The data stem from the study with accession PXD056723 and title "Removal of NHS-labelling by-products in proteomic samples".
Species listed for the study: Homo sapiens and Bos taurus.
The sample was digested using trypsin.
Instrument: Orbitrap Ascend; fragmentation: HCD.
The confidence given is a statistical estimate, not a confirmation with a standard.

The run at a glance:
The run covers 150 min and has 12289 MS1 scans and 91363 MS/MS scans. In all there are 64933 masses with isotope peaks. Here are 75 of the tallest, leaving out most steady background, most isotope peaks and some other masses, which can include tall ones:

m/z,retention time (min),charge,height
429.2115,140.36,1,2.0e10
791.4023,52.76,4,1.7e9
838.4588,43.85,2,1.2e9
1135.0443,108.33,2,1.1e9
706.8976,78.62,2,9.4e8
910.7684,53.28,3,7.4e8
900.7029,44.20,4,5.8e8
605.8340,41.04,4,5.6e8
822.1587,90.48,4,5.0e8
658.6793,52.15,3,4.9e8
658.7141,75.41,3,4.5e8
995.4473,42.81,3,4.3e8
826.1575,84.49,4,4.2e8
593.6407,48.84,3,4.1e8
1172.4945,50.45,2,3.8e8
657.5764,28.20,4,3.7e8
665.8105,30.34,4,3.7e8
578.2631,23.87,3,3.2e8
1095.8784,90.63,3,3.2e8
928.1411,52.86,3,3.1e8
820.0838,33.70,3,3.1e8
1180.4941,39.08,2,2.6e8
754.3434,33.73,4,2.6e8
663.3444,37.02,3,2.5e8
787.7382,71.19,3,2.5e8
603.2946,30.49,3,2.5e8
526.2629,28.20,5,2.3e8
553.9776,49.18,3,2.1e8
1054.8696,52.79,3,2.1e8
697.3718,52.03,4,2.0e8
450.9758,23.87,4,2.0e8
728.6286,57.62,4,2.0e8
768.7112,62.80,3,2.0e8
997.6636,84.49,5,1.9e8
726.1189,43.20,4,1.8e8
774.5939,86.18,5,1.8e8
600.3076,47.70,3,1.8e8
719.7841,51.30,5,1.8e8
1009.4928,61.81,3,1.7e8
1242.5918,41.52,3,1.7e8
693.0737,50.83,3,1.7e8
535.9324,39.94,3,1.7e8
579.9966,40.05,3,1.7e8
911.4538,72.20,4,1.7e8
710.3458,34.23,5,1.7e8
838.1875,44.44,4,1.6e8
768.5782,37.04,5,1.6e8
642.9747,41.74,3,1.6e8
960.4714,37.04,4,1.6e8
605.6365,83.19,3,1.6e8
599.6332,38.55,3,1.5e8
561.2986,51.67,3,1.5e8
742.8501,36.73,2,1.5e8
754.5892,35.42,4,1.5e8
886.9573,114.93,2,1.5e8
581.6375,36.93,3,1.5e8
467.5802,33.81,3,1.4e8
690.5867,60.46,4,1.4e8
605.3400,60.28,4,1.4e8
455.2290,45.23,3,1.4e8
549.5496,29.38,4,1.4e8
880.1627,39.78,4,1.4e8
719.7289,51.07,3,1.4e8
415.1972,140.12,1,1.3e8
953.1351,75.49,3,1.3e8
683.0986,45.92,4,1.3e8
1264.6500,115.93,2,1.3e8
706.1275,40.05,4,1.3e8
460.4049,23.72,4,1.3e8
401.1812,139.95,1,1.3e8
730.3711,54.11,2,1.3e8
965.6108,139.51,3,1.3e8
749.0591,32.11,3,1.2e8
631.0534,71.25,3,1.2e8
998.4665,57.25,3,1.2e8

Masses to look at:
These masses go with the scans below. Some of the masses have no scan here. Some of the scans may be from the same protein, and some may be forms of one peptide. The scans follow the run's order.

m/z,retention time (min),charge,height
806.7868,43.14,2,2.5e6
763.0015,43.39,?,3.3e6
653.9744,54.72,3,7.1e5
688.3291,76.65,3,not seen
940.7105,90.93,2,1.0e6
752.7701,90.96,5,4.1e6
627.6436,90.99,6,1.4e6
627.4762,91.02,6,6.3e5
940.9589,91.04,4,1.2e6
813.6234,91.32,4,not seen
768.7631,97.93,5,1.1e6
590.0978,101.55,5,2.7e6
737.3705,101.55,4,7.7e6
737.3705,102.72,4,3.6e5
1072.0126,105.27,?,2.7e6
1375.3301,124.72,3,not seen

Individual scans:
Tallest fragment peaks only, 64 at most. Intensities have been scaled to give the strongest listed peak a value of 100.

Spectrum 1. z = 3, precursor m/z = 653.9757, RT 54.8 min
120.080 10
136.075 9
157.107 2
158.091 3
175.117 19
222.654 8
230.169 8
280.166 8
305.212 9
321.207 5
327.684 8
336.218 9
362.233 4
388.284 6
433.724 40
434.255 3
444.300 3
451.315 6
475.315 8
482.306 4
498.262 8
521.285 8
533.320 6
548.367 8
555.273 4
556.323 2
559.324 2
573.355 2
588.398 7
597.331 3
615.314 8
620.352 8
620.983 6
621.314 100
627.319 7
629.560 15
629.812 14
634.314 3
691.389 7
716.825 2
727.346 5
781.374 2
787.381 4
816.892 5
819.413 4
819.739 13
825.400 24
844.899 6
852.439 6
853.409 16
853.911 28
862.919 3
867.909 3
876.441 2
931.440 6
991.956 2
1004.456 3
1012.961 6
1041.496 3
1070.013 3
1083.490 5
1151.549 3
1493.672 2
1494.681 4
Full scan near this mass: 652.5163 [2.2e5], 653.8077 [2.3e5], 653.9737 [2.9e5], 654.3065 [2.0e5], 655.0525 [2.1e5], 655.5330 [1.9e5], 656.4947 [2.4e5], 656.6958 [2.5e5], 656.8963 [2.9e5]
Peak assignments:
mz,ion
175.12,y1
444.30,y3
222.65,y3 2+
559.32,y4
280.17,y4 2+
521.29,b2
620.35,b3
691.39,b4
157.11,y1-H2O
158.09,y1-NH3
621.31,prec-H3PO4 3+
305.21,tag ion
Top candidate: [TMTpro]-SEVAAGGGS[Phospho]WDDRLR
Match confidence: fairly confident
From: Microtubule-associated protein 1S (MAP1S, Q66K74)

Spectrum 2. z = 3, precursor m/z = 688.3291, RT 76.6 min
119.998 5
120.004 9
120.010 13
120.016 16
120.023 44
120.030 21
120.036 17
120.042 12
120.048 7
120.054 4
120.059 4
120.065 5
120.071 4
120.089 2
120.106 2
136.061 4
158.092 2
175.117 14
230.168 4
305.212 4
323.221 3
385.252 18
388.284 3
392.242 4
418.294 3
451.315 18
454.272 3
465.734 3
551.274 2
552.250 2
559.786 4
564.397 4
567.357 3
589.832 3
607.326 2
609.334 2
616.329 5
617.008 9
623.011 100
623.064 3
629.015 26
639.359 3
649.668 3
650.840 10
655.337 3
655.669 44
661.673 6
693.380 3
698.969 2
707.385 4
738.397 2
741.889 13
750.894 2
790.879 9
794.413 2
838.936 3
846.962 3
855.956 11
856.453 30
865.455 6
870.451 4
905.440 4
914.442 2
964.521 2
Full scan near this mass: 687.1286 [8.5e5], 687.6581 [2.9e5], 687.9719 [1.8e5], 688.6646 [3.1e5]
Peak assignments:
mz,ion
175.12,y1
385.25,y3
552.25,y4
392.24,b1
559.79,b8 2+
616.33,b9 2+
158.09,y1-NH3
454.27,y4-H3PO4
567.36,y5-H3PO4
551.27,b8-NH3 2+
607.33,b9-H2O 2+
650.84,b10-H3PO4 2+
707.39,b11-H3PO4 2+
790.88,b12-H3PO4 2+
655.67,prec-H3PO4 3+
305.21,tag ion
Top candidate: [TMTpro]-SPAEGSERLS[Phospho]LS[Phospho]PLR
Match confidence: leaning
Alternative assignments: [TMTpro]-SPAEGS[Phospho]ERLSLS[Phospho]PLR (doubtful); [TMTpro]-S[Phospho]PAEGSERLSLS[Phospho]PLR (doubtful)
From: Microtubule-associated protein 1S (MAP1S, Q66K74)

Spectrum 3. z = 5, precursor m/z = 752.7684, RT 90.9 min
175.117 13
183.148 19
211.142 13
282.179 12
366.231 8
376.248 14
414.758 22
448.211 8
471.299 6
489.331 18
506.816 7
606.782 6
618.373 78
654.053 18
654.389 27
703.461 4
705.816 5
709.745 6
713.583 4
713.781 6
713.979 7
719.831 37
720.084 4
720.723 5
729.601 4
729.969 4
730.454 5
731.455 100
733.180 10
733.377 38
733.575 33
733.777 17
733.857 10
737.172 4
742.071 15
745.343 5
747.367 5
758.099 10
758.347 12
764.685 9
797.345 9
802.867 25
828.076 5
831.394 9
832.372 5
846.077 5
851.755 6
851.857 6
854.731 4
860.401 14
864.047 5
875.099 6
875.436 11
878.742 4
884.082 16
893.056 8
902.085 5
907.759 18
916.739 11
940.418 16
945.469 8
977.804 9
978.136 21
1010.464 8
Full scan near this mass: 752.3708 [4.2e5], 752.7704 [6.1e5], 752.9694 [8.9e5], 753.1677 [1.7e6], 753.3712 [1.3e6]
Peak assignments:
mz,ion
175.12,y1
448.21,y4
745.34,y7
832.37,y8
606.78,y11 2+
719.83,y13 2+
851.86,y15 2+
797.35,y20 3+
864.05,y22 3+
893.06,y23 3+
916.74,y24 3+
940.42,y25 3+
1010.46,y27 3+
376.25,b1
489.33,b2
618.37,b3
731.46,b4
802.87,y15-H3PO4 2+
703.46,a4
733.18,prec-H3PO4 5+
183.15,internal LP-CO
211.14,internal LP
282.18,internal PLA
733.38,prec-H3PO4 5+ M+1
733.58,prec-H3PO4 5+ M+2
733.78,prec-H3PO4 5+ M+3
Top candidate: [TMTpro]-ALELPLAASSIPRPRT[Phospho]PS[Phospho]PESHRSPAEGSER
Match confidence: tentative
Alternative assignments: [TMTpro]-ALELPLAAS[Phospho]SIPRPRTPS[Phospho]PESHRSPAEGSER (doubtful); [TMTpro]-ALELPLAASS[Phospho]IPRPRTPS[Phospho]PESHRSPAEGSER (doubtful)
From: Microtubule-associated protein 1S (MAP1S, Q66K74)

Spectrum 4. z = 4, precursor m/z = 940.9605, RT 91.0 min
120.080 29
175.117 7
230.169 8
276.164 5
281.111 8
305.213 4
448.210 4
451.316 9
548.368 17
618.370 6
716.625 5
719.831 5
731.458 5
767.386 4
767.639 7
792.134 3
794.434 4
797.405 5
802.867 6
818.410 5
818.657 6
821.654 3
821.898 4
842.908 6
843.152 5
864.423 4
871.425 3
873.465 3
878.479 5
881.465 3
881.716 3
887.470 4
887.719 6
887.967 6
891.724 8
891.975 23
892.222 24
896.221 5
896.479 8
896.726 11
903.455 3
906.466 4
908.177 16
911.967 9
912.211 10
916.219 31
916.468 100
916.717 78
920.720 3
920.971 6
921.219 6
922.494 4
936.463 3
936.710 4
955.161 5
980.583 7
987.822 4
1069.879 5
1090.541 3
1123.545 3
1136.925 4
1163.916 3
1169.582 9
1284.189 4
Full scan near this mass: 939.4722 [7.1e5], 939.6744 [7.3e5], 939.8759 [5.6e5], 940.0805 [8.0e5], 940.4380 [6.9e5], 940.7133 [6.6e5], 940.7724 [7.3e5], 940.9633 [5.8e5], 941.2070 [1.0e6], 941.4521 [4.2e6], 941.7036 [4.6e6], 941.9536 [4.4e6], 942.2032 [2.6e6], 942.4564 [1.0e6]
Peak assignments:
mz,ion
175.12,y1
448.21,y4
719.83,y13 2+
618.37,b3
731.46,b4
802.87,y15-H3PO4 2+
980.58,b16-H3PO4 2+
916.22,prec-H3PO4 4+
936.46,prec-NH3 4+
305.21,tag ion
916.47,prec-H3PO4 4+ M+1
916.72,prec-H3PO4 4+ M+2
936.71,prec-NH3 4+ M+1
Top candidate: [TMTpro]-ALELPLAASSIPRPRT[Phospho]PS[Phospho]PESHRSPAEGSER via the M+1 peak
Match confidence: doubtful
Alternative assignments: [TMTpro]-ALELPLAAS[Phospho]SIPRPRTPS[Phospho]PESHRSPAEGSER via the M+1 peak (doubtful); [TMTpro]-ALELPLAASS[Phospho]IPRPRTPS[Phospho]PESHRSPAEGSER via the M+1 peak (doubtful)
From: Microtubule-associated protein 1S (MAP1S, Q66K74), if the peptide is right

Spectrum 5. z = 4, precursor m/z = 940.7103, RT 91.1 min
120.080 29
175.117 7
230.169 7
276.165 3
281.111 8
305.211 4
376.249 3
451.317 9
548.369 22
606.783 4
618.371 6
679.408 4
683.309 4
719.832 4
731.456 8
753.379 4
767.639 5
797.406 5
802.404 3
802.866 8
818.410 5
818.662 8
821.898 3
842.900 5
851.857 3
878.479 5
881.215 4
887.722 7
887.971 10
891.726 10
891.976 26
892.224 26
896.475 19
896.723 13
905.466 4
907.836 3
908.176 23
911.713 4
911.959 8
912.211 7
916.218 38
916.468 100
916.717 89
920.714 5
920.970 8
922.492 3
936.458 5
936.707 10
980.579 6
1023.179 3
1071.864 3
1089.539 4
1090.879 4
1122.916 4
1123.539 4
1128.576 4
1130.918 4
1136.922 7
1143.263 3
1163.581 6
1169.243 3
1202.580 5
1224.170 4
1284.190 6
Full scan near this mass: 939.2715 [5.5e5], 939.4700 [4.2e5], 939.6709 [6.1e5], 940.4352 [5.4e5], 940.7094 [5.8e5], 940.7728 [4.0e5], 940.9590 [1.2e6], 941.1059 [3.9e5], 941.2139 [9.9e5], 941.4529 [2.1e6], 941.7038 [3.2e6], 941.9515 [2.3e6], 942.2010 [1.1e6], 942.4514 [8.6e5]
Peak assignments:
mz,ion
175.12,y1
606.78,y11 2+
719.83,y13 2+
851.86,y15 2+
376.25,b1
618.37,b3
731.46,b4
802.87,y15-H3PO4 2+
980.58,b16-H3PO4 2+
916.22,prec-H3PO4 4+
936.46,prec-NH3 4+
305.21,tag ion
916.47,prec-H3PO4 4+ M+1
916.72,prec-H3PO4 4+ M+2
936.71,prec-NH3 4+ M+1
Top candidate: [TMTpro]-ALELPLAASSIPRPRT[Phospho]PS[Phospho]PESHRSPAEGSER
Match confidence: doubtful
Alternative assignments: [TMTpro]-ALELPLAAS[Phospho]SIPRPRTPS[Phospho]PESHRSPAEGSER (doubtful); [TMTpro]-ALELPLAASS[Phospho]IPRPRTPS[Phospho]PESHRSPAEGSER (doubtful)
From: Microtubule-associated protein 1S (MAP1S, Q66K74), if the peptide is right

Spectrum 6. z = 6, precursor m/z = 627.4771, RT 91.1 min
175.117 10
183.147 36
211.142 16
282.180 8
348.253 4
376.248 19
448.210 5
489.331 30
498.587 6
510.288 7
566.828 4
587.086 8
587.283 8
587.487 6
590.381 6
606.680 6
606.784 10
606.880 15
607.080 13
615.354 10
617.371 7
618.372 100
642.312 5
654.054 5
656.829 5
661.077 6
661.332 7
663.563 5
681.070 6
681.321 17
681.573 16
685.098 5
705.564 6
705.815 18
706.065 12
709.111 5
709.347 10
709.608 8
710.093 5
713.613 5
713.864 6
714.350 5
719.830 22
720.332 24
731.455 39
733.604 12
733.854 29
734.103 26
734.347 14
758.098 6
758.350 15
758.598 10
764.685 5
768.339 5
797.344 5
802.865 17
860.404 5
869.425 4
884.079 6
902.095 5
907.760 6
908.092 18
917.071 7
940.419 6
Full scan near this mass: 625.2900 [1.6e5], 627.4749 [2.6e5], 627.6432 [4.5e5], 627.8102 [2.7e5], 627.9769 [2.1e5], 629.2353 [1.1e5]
Peak assignments:
mz,ion
175.12,y1
448.21,y4
606.78,y11 2+
719.83,y13 2+
797.34,y20 3+
940.42,y25 3+
376.25,b1
489.33,b2
618.37,b3
731.46,b4
802.87,y15-H3PO4 2+
348.25,a1
590.38,a3
282.18,internal PLA
720.33,y13 2+ M+1
Top candidate: [TMTpro]-ALELPLAASSIPRPRT[Phospho]PS[Phospho]PESHRSPAEGSER
Match confidence: doubtful
Alternative assignments: [TMTpro]-ALELPLAAS[Phospho]SIPRPRTPS[Phospho]PESHRSPAEGSER (doubtful); [TMTpro]-ALELPLAASS[Phospho]IPRPRTPS[Phospho]PESHRSPAEGSER (doubtful)
From: Microtubule-associated protein 1S (MAP1S, Q66K74), if the peptide is right

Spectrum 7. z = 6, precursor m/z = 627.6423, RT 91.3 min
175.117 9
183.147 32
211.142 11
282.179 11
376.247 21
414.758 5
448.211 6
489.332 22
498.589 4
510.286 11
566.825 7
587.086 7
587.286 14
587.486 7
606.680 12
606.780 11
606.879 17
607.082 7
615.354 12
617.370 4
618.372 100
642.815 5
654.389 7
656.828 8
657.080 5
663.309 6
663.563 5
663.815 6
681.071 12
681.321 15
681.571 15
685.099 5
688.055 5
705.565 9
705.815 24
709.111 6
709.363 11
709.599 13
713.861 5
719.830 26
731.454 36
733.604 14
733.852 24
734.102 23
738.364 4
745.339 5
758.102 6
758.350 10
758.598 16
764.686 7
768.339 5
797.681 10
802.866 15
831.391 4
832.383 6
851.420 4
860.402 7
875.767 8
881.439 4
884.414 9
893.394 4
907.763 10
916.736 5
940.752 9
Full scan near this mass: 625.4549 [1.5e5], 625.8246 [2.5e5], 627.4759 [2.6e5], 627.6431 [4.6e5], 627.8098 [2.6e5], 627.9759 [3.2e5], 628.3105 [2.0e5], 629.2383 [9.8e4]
Peak assignments:
mz,ion
175.12,y1
448.21,y4
745.34,y7
606.78,y11 2+
719.83,y13 2+
916.74,y24 3+
376.25,b1
489.33,b2
618.37,b3
731.45,b4
802.87,y15-H3PO4 2+
282.18,internal PLA
Top candidate: [TMTpro]-ALELPLAASSIPRPRT[Phospho]PS[Phospho]PESHRSPAEGSER via the M+1 peak
Match confidence: doubtful
Alternative assignments: [TMTpro]-ALELPLAAS[Phospho]SIPRPRTPS[Phospho]PESHRSPAEGSER via the M+1 peak (doubtful); [TMTpro]-ALELPLAASS[Phospho]IPRPRTPS[Phospho]PESHRSPAEGSER via the M+1 peak (doubtful)
From: Microtubule-associated protein 1S (MAP1S, Q66K74)

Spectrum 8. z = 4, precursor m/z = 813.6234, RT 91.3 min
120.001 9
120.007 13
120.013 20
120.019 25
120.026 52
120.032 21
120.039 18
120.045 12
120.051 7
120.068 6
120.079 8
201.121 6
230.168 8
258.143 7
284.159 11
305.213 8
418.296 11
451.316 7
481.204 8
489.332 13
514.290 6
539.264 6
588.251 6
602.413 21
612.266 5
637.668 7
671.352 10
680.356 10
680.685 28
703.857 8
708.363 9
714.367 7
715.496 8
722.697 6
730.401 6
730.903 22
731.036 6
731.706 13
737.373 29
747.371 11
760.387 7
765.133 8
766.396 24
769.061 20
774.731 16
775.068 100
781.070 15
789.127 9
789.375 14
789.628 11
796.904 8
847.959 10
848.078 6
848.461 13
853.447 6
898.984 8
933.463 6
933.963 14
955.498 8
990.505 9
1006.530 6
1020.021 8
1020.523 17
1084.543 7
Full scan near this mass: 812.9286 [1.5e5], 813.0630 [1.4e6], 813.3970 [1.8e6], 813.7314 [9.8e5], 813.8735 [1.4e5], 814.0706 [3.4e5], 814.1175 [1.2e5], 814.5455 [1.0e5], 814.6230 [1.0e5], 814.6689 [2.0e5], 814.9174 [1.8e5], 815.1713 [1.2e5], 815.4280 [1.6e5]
Peak assignments:
mz,ion
451.32,y1
703.86,y8 2+
747.37,y9 2+
796.90,y10 2+
853.45,y11 2+
933.46,y12 2+
731.71,y15 3+
848.08,y18 3+
612.27,b3-H3PO4
481.20,b6-H3PO4 2+
588.25,b8-H3PO4 2+
789.13,prec-H3PO4 4+
120.08,F immonium
305.21,tag ion
789.38,prec-H3PO4 4+ M+1
789.63,prec-H3PO4 4+ M+2
933.96,y12 2+ M+1
Top candidate: [TMTpro]-S[Phospho]AS[Phospho]PHDVDLC[Carbamidomethyl]LVSPC[Carbamidomethyl]EFEHRK[TMTpro]
Match confidence: fairly confident
From: Microtubule-associated protein 1S (MAP1S, Q66K74)

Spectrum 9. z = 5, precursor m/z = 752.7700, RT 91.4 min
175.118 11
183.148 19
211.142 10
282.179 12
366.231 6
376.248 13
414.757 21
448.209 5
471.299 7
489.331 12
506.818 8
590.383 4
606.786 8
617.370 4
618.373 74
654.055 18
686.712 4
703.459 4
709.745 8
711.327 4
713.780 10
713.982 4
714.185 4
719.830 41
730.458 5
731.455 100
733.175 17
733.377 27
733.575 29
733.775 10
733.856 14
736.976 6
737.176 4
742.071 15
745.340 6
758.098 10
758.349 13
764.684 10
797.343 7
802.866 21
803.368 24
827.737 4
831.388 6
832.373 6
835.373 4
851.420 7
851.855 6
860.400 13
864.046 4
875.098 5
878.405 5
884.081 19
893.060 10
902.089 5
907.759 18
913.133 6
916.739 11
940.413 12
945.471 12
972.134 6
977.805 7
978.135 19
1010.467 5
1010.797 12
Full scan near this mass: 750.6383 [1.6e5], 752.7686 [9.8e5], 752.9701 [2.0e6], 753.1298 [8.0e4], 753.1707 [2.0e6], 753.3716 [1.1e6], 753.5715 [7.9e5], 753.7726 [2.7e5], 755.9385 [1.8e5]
Peak assignments:
mz,ion
175.12,y1
448.21,y4
745.34,y7
832.37,y8
606.79,y11 2+
719.83,y13 2+
851.86,y15 2+
797.34,y20 3+
864.05,y22 3+
893.06,y23 3+
916.74,y24 3+
940.41,y25 3+
1010.47,y27 3+
376.25,b1
489.33,b2
618.37,b3
731.46,b4
686.71,b16 3+
802.87,y15-H3PO4 2+
590.38,a3
703.46,a4
733.18,prec-H3PO4 5+
183.15,internal LP-CO
211.14,internal LP
282.18,internal PLA
733.38,prec-H3PO4 5+ M+1
733.58,prec-H3PO4 5+ M+2
733.78,prec-H3PO4 5+ M+3
803.37,y15-H3PO4 2+ M+1
1010.80,y27 3+ M+1
Top candidate: [TMTpro]-ALELPLAASSIPRPRT[Phospho]PS[Phospho]PESHRSPAEGSER
Match confidence: tentative
Alternative assignments: [TMTpro]-ALELPLAAS[Phospho]SIPRPRTPS[Phospho]PESHRSPAEGSER (doubtful); [TMTpro]-ALELPLAASS[Phospho]IPRPRTPS[Phospho]PESHRSPAEGSER (doubtful)
From: Microtubule-associated protein 1S (MAP1S, Q66K74)

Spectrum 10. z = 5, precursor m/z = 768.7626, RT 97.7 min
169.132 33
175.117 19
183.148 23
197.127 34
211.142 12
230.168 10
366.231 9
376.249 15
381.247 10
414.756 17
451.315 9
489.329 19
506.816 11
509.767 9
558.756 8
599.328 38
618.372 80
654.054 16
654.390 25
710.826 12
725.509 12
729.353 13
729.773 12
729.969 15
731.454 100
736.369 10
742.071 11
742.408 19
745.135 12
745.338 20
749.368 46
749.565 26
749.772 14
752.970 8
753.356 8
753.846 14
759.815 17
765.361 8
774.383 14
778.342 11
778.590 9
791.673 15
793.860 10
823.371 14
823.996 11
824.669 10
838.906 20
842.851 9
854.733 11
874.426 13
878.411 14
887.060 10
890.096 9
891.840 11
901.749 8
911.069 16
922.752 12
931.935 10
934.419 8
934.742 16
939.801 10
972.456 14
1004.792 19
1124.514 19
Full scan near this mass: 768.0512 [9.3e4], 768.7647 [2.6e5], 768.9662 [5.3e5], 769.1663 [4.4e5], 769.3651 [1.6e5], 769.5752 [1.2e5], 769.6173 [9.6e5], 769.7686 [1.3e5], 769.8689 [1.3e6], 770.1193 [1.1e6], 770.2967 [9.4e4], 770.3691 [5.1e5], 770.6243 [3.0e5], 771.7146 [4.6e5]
Peak assignments:
mz,ion
175.12,y1
745.34,y7
759.82,y13 2+
891.84,y15 2+
824.00,y20 3+
376.25,b1
489.33,b2
618.37,b3
731.45,b4
710.83,y13-H3PO4 2+
842.85,y15-H3PO4 2+
765.36,prec-NH3 5+
Top candidate: [TMTpro]-ALELPLAASSIPRPRT[Phospho]PS[Phospho]PESHRS[Phospho]PAEGSER
Match confidence: tentative
Alternative assignments: [TMTpro]-ALELPLAAS[Phospho]SIPRPRTPS[Phospho]PESHRS[Phospho]PAEGSER (doubtful); [TMTpro]-ALELPLAASSIPRPRT[Phospho]PS[Phospho]PES[Phospho]HRSPAEGSER (doubtful); [TMTpro]-ALELPLAASS[Phospho]IPRPRTPS[Phospho]PESHRS[Phospho]PAEGSER (doubtful)
From: Microtubule-associated protein 1S (MAP1S, Q66K74), if the peptide is right

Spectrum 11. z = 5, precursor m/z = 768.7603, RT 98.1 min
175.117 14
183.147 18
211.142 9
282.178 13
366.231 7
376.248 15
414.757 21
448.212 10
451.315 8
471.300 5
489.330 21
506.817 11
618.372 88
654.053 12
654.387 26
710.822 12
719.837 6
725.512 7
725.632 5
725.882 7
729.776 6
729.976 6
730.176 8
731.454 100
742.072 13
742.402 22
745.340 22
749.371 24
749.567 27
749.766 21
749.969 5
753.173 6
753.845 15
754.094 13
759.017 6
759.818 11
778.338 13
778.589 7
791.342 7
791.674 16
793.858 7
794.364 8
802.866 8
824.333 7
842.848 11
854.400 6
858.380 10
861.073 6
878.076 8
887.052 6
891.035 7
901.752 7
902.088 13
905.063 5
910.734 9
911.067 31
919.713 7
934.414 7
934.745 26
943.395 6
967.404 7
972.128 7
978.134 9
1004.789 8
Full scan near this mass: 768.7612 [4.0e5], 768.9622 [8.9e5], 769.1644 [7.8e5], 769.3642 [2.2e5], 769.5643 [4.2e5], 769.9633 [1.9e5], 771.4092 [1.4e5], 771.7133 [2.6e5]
Peak assignments:
mz,ion
175.12,y1
448.21,y4
745.34,y7
759.82,y13 2+
919.71,y23 3+
943.40,y24 3+
376.25,b1
489.33,b2
618.37,b3
731.45,b4
710.82,y13-H3PO4 2+
842.85,y15-H3PO4 2+
282.18,internal PLA
Top candidate: [TMTpro]-ALELPLAASSIPRPRT[Phospho]PS[Phospho]PESHRS[Phospho]PAEGSER
Match confidence: doubtful
Alternative assignments: [TMTpro]-ALELPLAAS[Phospho]SIPRPRTPS[Phospho]PESHRS[Phospho]PAEGSER (doubtful); [TMTpro]-ALELPLAASS[Phospho]IPRPRTPS[Phospho]PESHRS[Phospho]PAEGSER (doubtful); [TMTpro]-ALELPLAASSIPRPRT[Phospho]PS[Phospho]PES[Phospho]HRSPAEGSER (doubtful)
From: Microtubule-associated protein 1S (MAP1S, Q66K74), if the peptide is right

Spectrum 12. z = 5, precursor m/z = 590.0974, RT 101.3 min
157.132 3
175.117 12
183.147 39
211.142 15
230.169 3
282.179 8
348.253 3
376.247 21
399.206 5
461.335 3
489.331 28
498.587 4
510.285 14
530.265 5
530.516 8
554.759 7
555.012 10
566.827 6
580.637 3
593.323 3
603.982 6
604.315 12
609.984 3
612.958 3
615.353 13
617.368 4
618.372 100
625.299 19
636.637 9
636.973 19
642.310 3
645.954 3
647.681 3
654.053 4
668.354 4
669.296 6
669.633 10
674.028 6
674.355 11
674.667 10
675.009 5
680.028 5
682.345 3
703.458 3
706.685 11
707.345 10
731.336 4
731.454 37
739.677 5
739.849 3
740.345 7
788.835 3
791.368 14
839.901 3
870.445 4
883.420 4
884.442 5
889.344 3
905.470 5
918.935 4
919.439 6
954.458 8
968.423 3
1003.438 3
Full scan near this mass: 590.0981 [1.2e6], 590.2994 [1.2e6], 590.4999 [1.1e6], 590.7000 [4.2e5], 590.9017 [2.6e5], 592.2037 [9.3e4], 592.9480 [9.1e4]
Peak assignments:
mz,ion
175.12,y1
399.21,y3
625.30,y5
889.34,y7
788.84,y12 2+
1003.44,y17 2+
669.30,y17 3+
376.25,b1
489.33,b2
618.37,b3
731.45,b4
791.37,y7-H3PO4
739.85,y12-H3PO4 2+
839.90,y14-H3PO4 2+
883.42,y15-H3PO4 2+
918.94,y16-H3PO4 2+
954.46,y17-H3PO4 2+
348.25,a1
461.34,a2
703.46,a4
183.15,internal LP-CO
211.14,internal LP
282.18,internal PLA
669.63,y17 3+ M+1
919.44,y16-H3PO4 2+ M+1
Top candidate: [TMTpro]-ALELPLAASSIPRPRT[Phospho]PS[Phospho]PESHR
Match confidence: fairly confident
From: Microtubule-associated protein 1S (MAP1S, Q66K74)

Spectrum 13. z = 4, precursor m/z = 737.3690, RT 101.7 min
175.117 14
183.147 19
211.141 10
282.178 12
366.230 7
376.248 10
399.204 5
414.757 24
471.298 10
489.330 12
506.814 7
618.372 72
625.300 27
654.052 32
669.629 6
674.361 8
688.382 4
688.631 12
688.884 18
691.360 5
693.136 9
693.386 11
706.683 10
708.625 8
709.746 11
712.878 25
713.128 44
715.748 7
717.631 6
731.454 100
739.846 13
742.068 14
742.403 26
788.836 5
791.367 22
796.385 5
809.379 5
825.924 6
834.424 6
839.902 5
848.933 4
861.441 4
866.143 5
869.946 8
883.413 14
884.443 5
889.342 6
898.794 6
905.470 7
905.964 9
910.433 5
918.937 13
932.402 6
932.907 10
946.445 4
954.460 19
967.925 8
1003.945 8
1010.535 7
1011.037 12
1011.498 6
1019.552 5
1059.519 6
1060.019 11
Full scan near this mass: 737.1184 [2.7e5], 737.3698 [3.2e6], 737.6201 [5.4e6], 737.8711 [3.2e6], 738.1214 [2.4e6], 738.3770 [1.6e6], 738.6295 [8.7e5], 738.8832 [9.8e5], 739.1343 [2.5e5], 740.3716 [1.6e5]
The same neutral mass as scan 12, at another charge and at about the same time. The peaks in common include that scan's b2, b3, b4, y1, y3, y5, y7 and y12 2+.
Peak assignments:
mz,ion
175.12,y1
399.20,y3
625.30,y5
889.34,y7
788.84,y12 2+
932.40,y15 2+
967.93,y16 2+
376.25,b1
489.33,b2
618.37,b3
731.45,b4
791.37,y7-H3PO4
739.85,y12-H3PO4 2+
796.39,y13-H3PO4 2+
839.90,y14-H3PO4 2+
883.41,y15-H3PO4 2+
918.94,y16-H3PO4 2+
954.46,y17-H3PO4 2+
1059.52,y19-H3PO4 2+
712.88,prec-H3PO4 4+
183.15,internal LP-CO
211.14,internal LP
282.18,internal PLA
713.13,prec-H3PO4 4+ M+1
932.91,y15 2+ M+1
1060.02,y19-H3PO4 2+ M+1
Top candidate: [TMTpro]-ALELPLAASSIPRPRT[Phospho]PS[Phospho]PESHR
Match confidence: confident
From: Microtubule-associated protein 1S (MAP1S, Q66K74)

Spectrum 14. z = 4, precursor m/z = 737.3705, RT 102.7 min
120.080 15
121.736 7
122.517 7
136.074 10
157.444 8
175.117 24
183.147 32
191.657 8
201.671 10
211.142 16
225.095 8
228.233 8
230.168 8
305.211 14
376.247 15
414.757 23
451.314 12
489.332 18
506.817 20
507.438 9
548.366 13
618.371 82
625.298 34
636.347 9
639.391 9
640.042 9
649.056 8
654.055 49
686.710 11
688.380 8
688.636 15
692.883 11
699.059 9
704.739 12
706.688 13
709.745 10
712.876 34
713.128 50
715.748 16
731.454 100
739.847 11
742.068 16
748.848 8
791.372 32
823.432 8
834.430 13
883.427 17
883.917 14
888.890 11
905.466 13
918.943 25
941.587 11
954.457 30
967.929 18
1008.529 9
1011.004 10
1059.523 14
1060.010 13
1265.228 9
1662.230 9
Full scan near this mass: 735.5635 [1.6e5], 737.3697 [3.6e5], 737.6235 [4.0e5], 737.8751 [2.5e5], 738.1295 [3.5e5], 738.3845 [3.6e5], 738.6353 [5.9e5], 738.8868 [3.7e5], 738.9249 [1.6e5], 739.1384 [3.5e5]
The same neutral mass as scan 12, in a different charge state. Recurring here: scan 12's b1, b2, b3, b4, y1 and y5.
Peak assignments:
mz,ion
175.12,y1
625.30,y5
888.89,y14 2+
967.93,y16 2+
376.25,b1
489.33,b2
618.37,b3
731.45,b4
941.59,b6
686.71,b16 3+
791.37,y7-H3PO4
739.85,y12-H3PO4 2+
883.43,y15-H3PO4 2+
918.94,y16-H3PO4 2+
954.46,y17-H3PO4 2+
1011.00,y18-H3PO4 2+
1059.52,y19-H3PO4 2+
712.88,prec-H3PO4 4+
183.15,internal LP-CO
211.14,internal LP
225.10,internal SH
305.21,tag ion
713.13,prec-H3PO4 4+ M+1
Top candidate: [TMTpro]-ALELPLAASSIPRPRT[Phospho]PS[Phospho]PESHR
Match confidence: leaning
Alternative assignments: [TMTpro]-ALELPLAASS[Phospho]IPRPRTPS[Phospho]PESHR (doubtful)
From: Microtubule-associated protein 1S (MAP1S, Q66K74)

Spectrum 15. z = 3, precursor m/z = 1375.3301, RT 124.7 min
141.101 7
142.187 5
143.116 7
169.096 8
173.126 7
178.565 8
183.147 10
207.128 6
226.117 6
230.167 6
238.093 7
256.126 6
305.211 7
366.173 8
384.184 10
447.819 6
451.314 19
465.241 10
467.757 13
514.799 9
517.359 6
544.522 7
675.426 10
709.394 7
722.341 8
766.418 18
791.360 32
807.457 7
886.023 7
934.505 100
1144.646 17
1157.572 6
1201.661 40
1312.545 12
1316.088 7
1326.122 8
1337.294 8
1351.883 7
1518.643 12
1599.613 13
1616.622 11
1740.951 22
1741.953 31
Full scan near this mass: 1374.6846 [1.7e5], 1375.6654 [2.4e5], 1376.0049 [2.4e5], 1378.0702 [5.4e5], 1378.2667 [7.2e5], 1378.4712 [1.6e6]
Peak assignments:
mz,ion
451.31,y1
709.39,y3
766.42,y4
934.51,y6
467.76,y6 2+
1144.65,y8
1201.66,y9
1740.95,y14
465.24,b1
722.34,b4
1312.55,b10
1616.62,b13
791.36,b5-H3PO4
1518.64,b13-H3PO4
141.10,internal PA-CO
169.10,internal PA
226.12,internal PAG
256.13,internal PSA
384.18,internal PASQ
305.21,tag ion
1741.95,y14 M+1
Top candidate: [TMTpro]-C[Carbamidomethyl]GEAS[Phospho]PPSAAC[Carbamidomethyl]GSPASQLVATPSLELGPIPAGEEK[TMTpro]
Match confidence: fairly confident
From: Microtubule-associated protein 1S (MAP1S, Q66K74)

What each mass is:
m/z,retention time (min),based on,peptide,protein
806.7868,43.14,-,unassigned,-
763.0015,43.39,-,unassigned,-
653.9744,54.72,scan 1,[TMTpro]-SEVAAGGGS[Phospho]WDDRLR,MAP1S
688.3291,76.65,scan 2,[TMTpro]-SPAEGSERLS[Phospho]LS[Phospho]PLR (site uncertain),MAP1S
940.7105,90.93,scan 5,[TMTpro]-ALELPLAASSIPRPRT[Phospho]PS[Phospho]PESHRSPAEGSER (only a guess),"MAP1S, if the peptide is right"
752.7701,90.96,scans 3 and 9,[TMTpro]-ALELPLAASSIPRPRT[Phospho]PS[Phospho]PESHRSPAEGSER (site uncertain),MAP1S
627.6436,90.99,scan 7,[TMTpro]-ALELPLAASSIPRPRT[Phospho]PS[Phospho]PESHRSPAEGSER via the M+1 peak (site uncertain),MAP1S
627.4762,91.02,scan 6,[TMTpro]-ALELPLAASSIPRPRT[Phospho]PS[Phospho]PESHRSPAEGSER (only a guess),"MAP1S, if the peptide is right"
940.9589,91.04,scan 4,[TMTpro]-ALELPLAASSIPRPRT[Phospho]PS[Phospho]PESHRSPAEGSER via the M+1 peak (only a guess),"MAP1S, if the peptide is right"
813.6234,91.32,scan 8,[TMTpro]-S[Phospho]AS[Phospho]PHDVDLC[Carbamidomethyl]LVSPC[Carbamidomethyl]EFEHRK[TMTpro],MAP1S
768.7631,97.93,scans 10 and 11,[TMTpro]-ALELPLAASSIPRPRT[Phospho]PS[Phospho]PESHRS[Phospho]PAEGSER (only a guess),"MAP1S, if the peptide is right"
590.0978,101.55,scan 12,[TMTpro]-ALELPLAASSIPRPRT[Phospho]PS[Phospho]PESHR,MAP1S
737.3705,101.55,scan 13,[TMTpro]-ALELPLAASSIPRPRT[Phospho]PS[Phospho]PESHR,MAP1S
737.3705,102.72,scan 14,[TMTpro]-ALELPLAASSIPRPRT[Phospho]PS[Phospho]PESHR (site uncertain),MAP1S
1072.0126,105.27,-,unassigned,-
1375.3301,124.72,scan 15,[TMTpro]-C[Carbamidomethyl]GEAS[Phospho]PPSAAC[Carbamidomethyl]GSPASQLVATPSLELGPIPAGEEK[TMTpro],MAP1S

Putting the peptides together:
- Scans 1, 2, 3, 7, 8, 9, 12, 13, 14 and 15: 6 peptides of Microtubule-associated protein 1S (MAP1S, Q66K74). These scans cover residues 313-327, 588-660 and 729-749 of its 1059 residues. Scans 4, 5, 6, 10 and 11 may belong here too.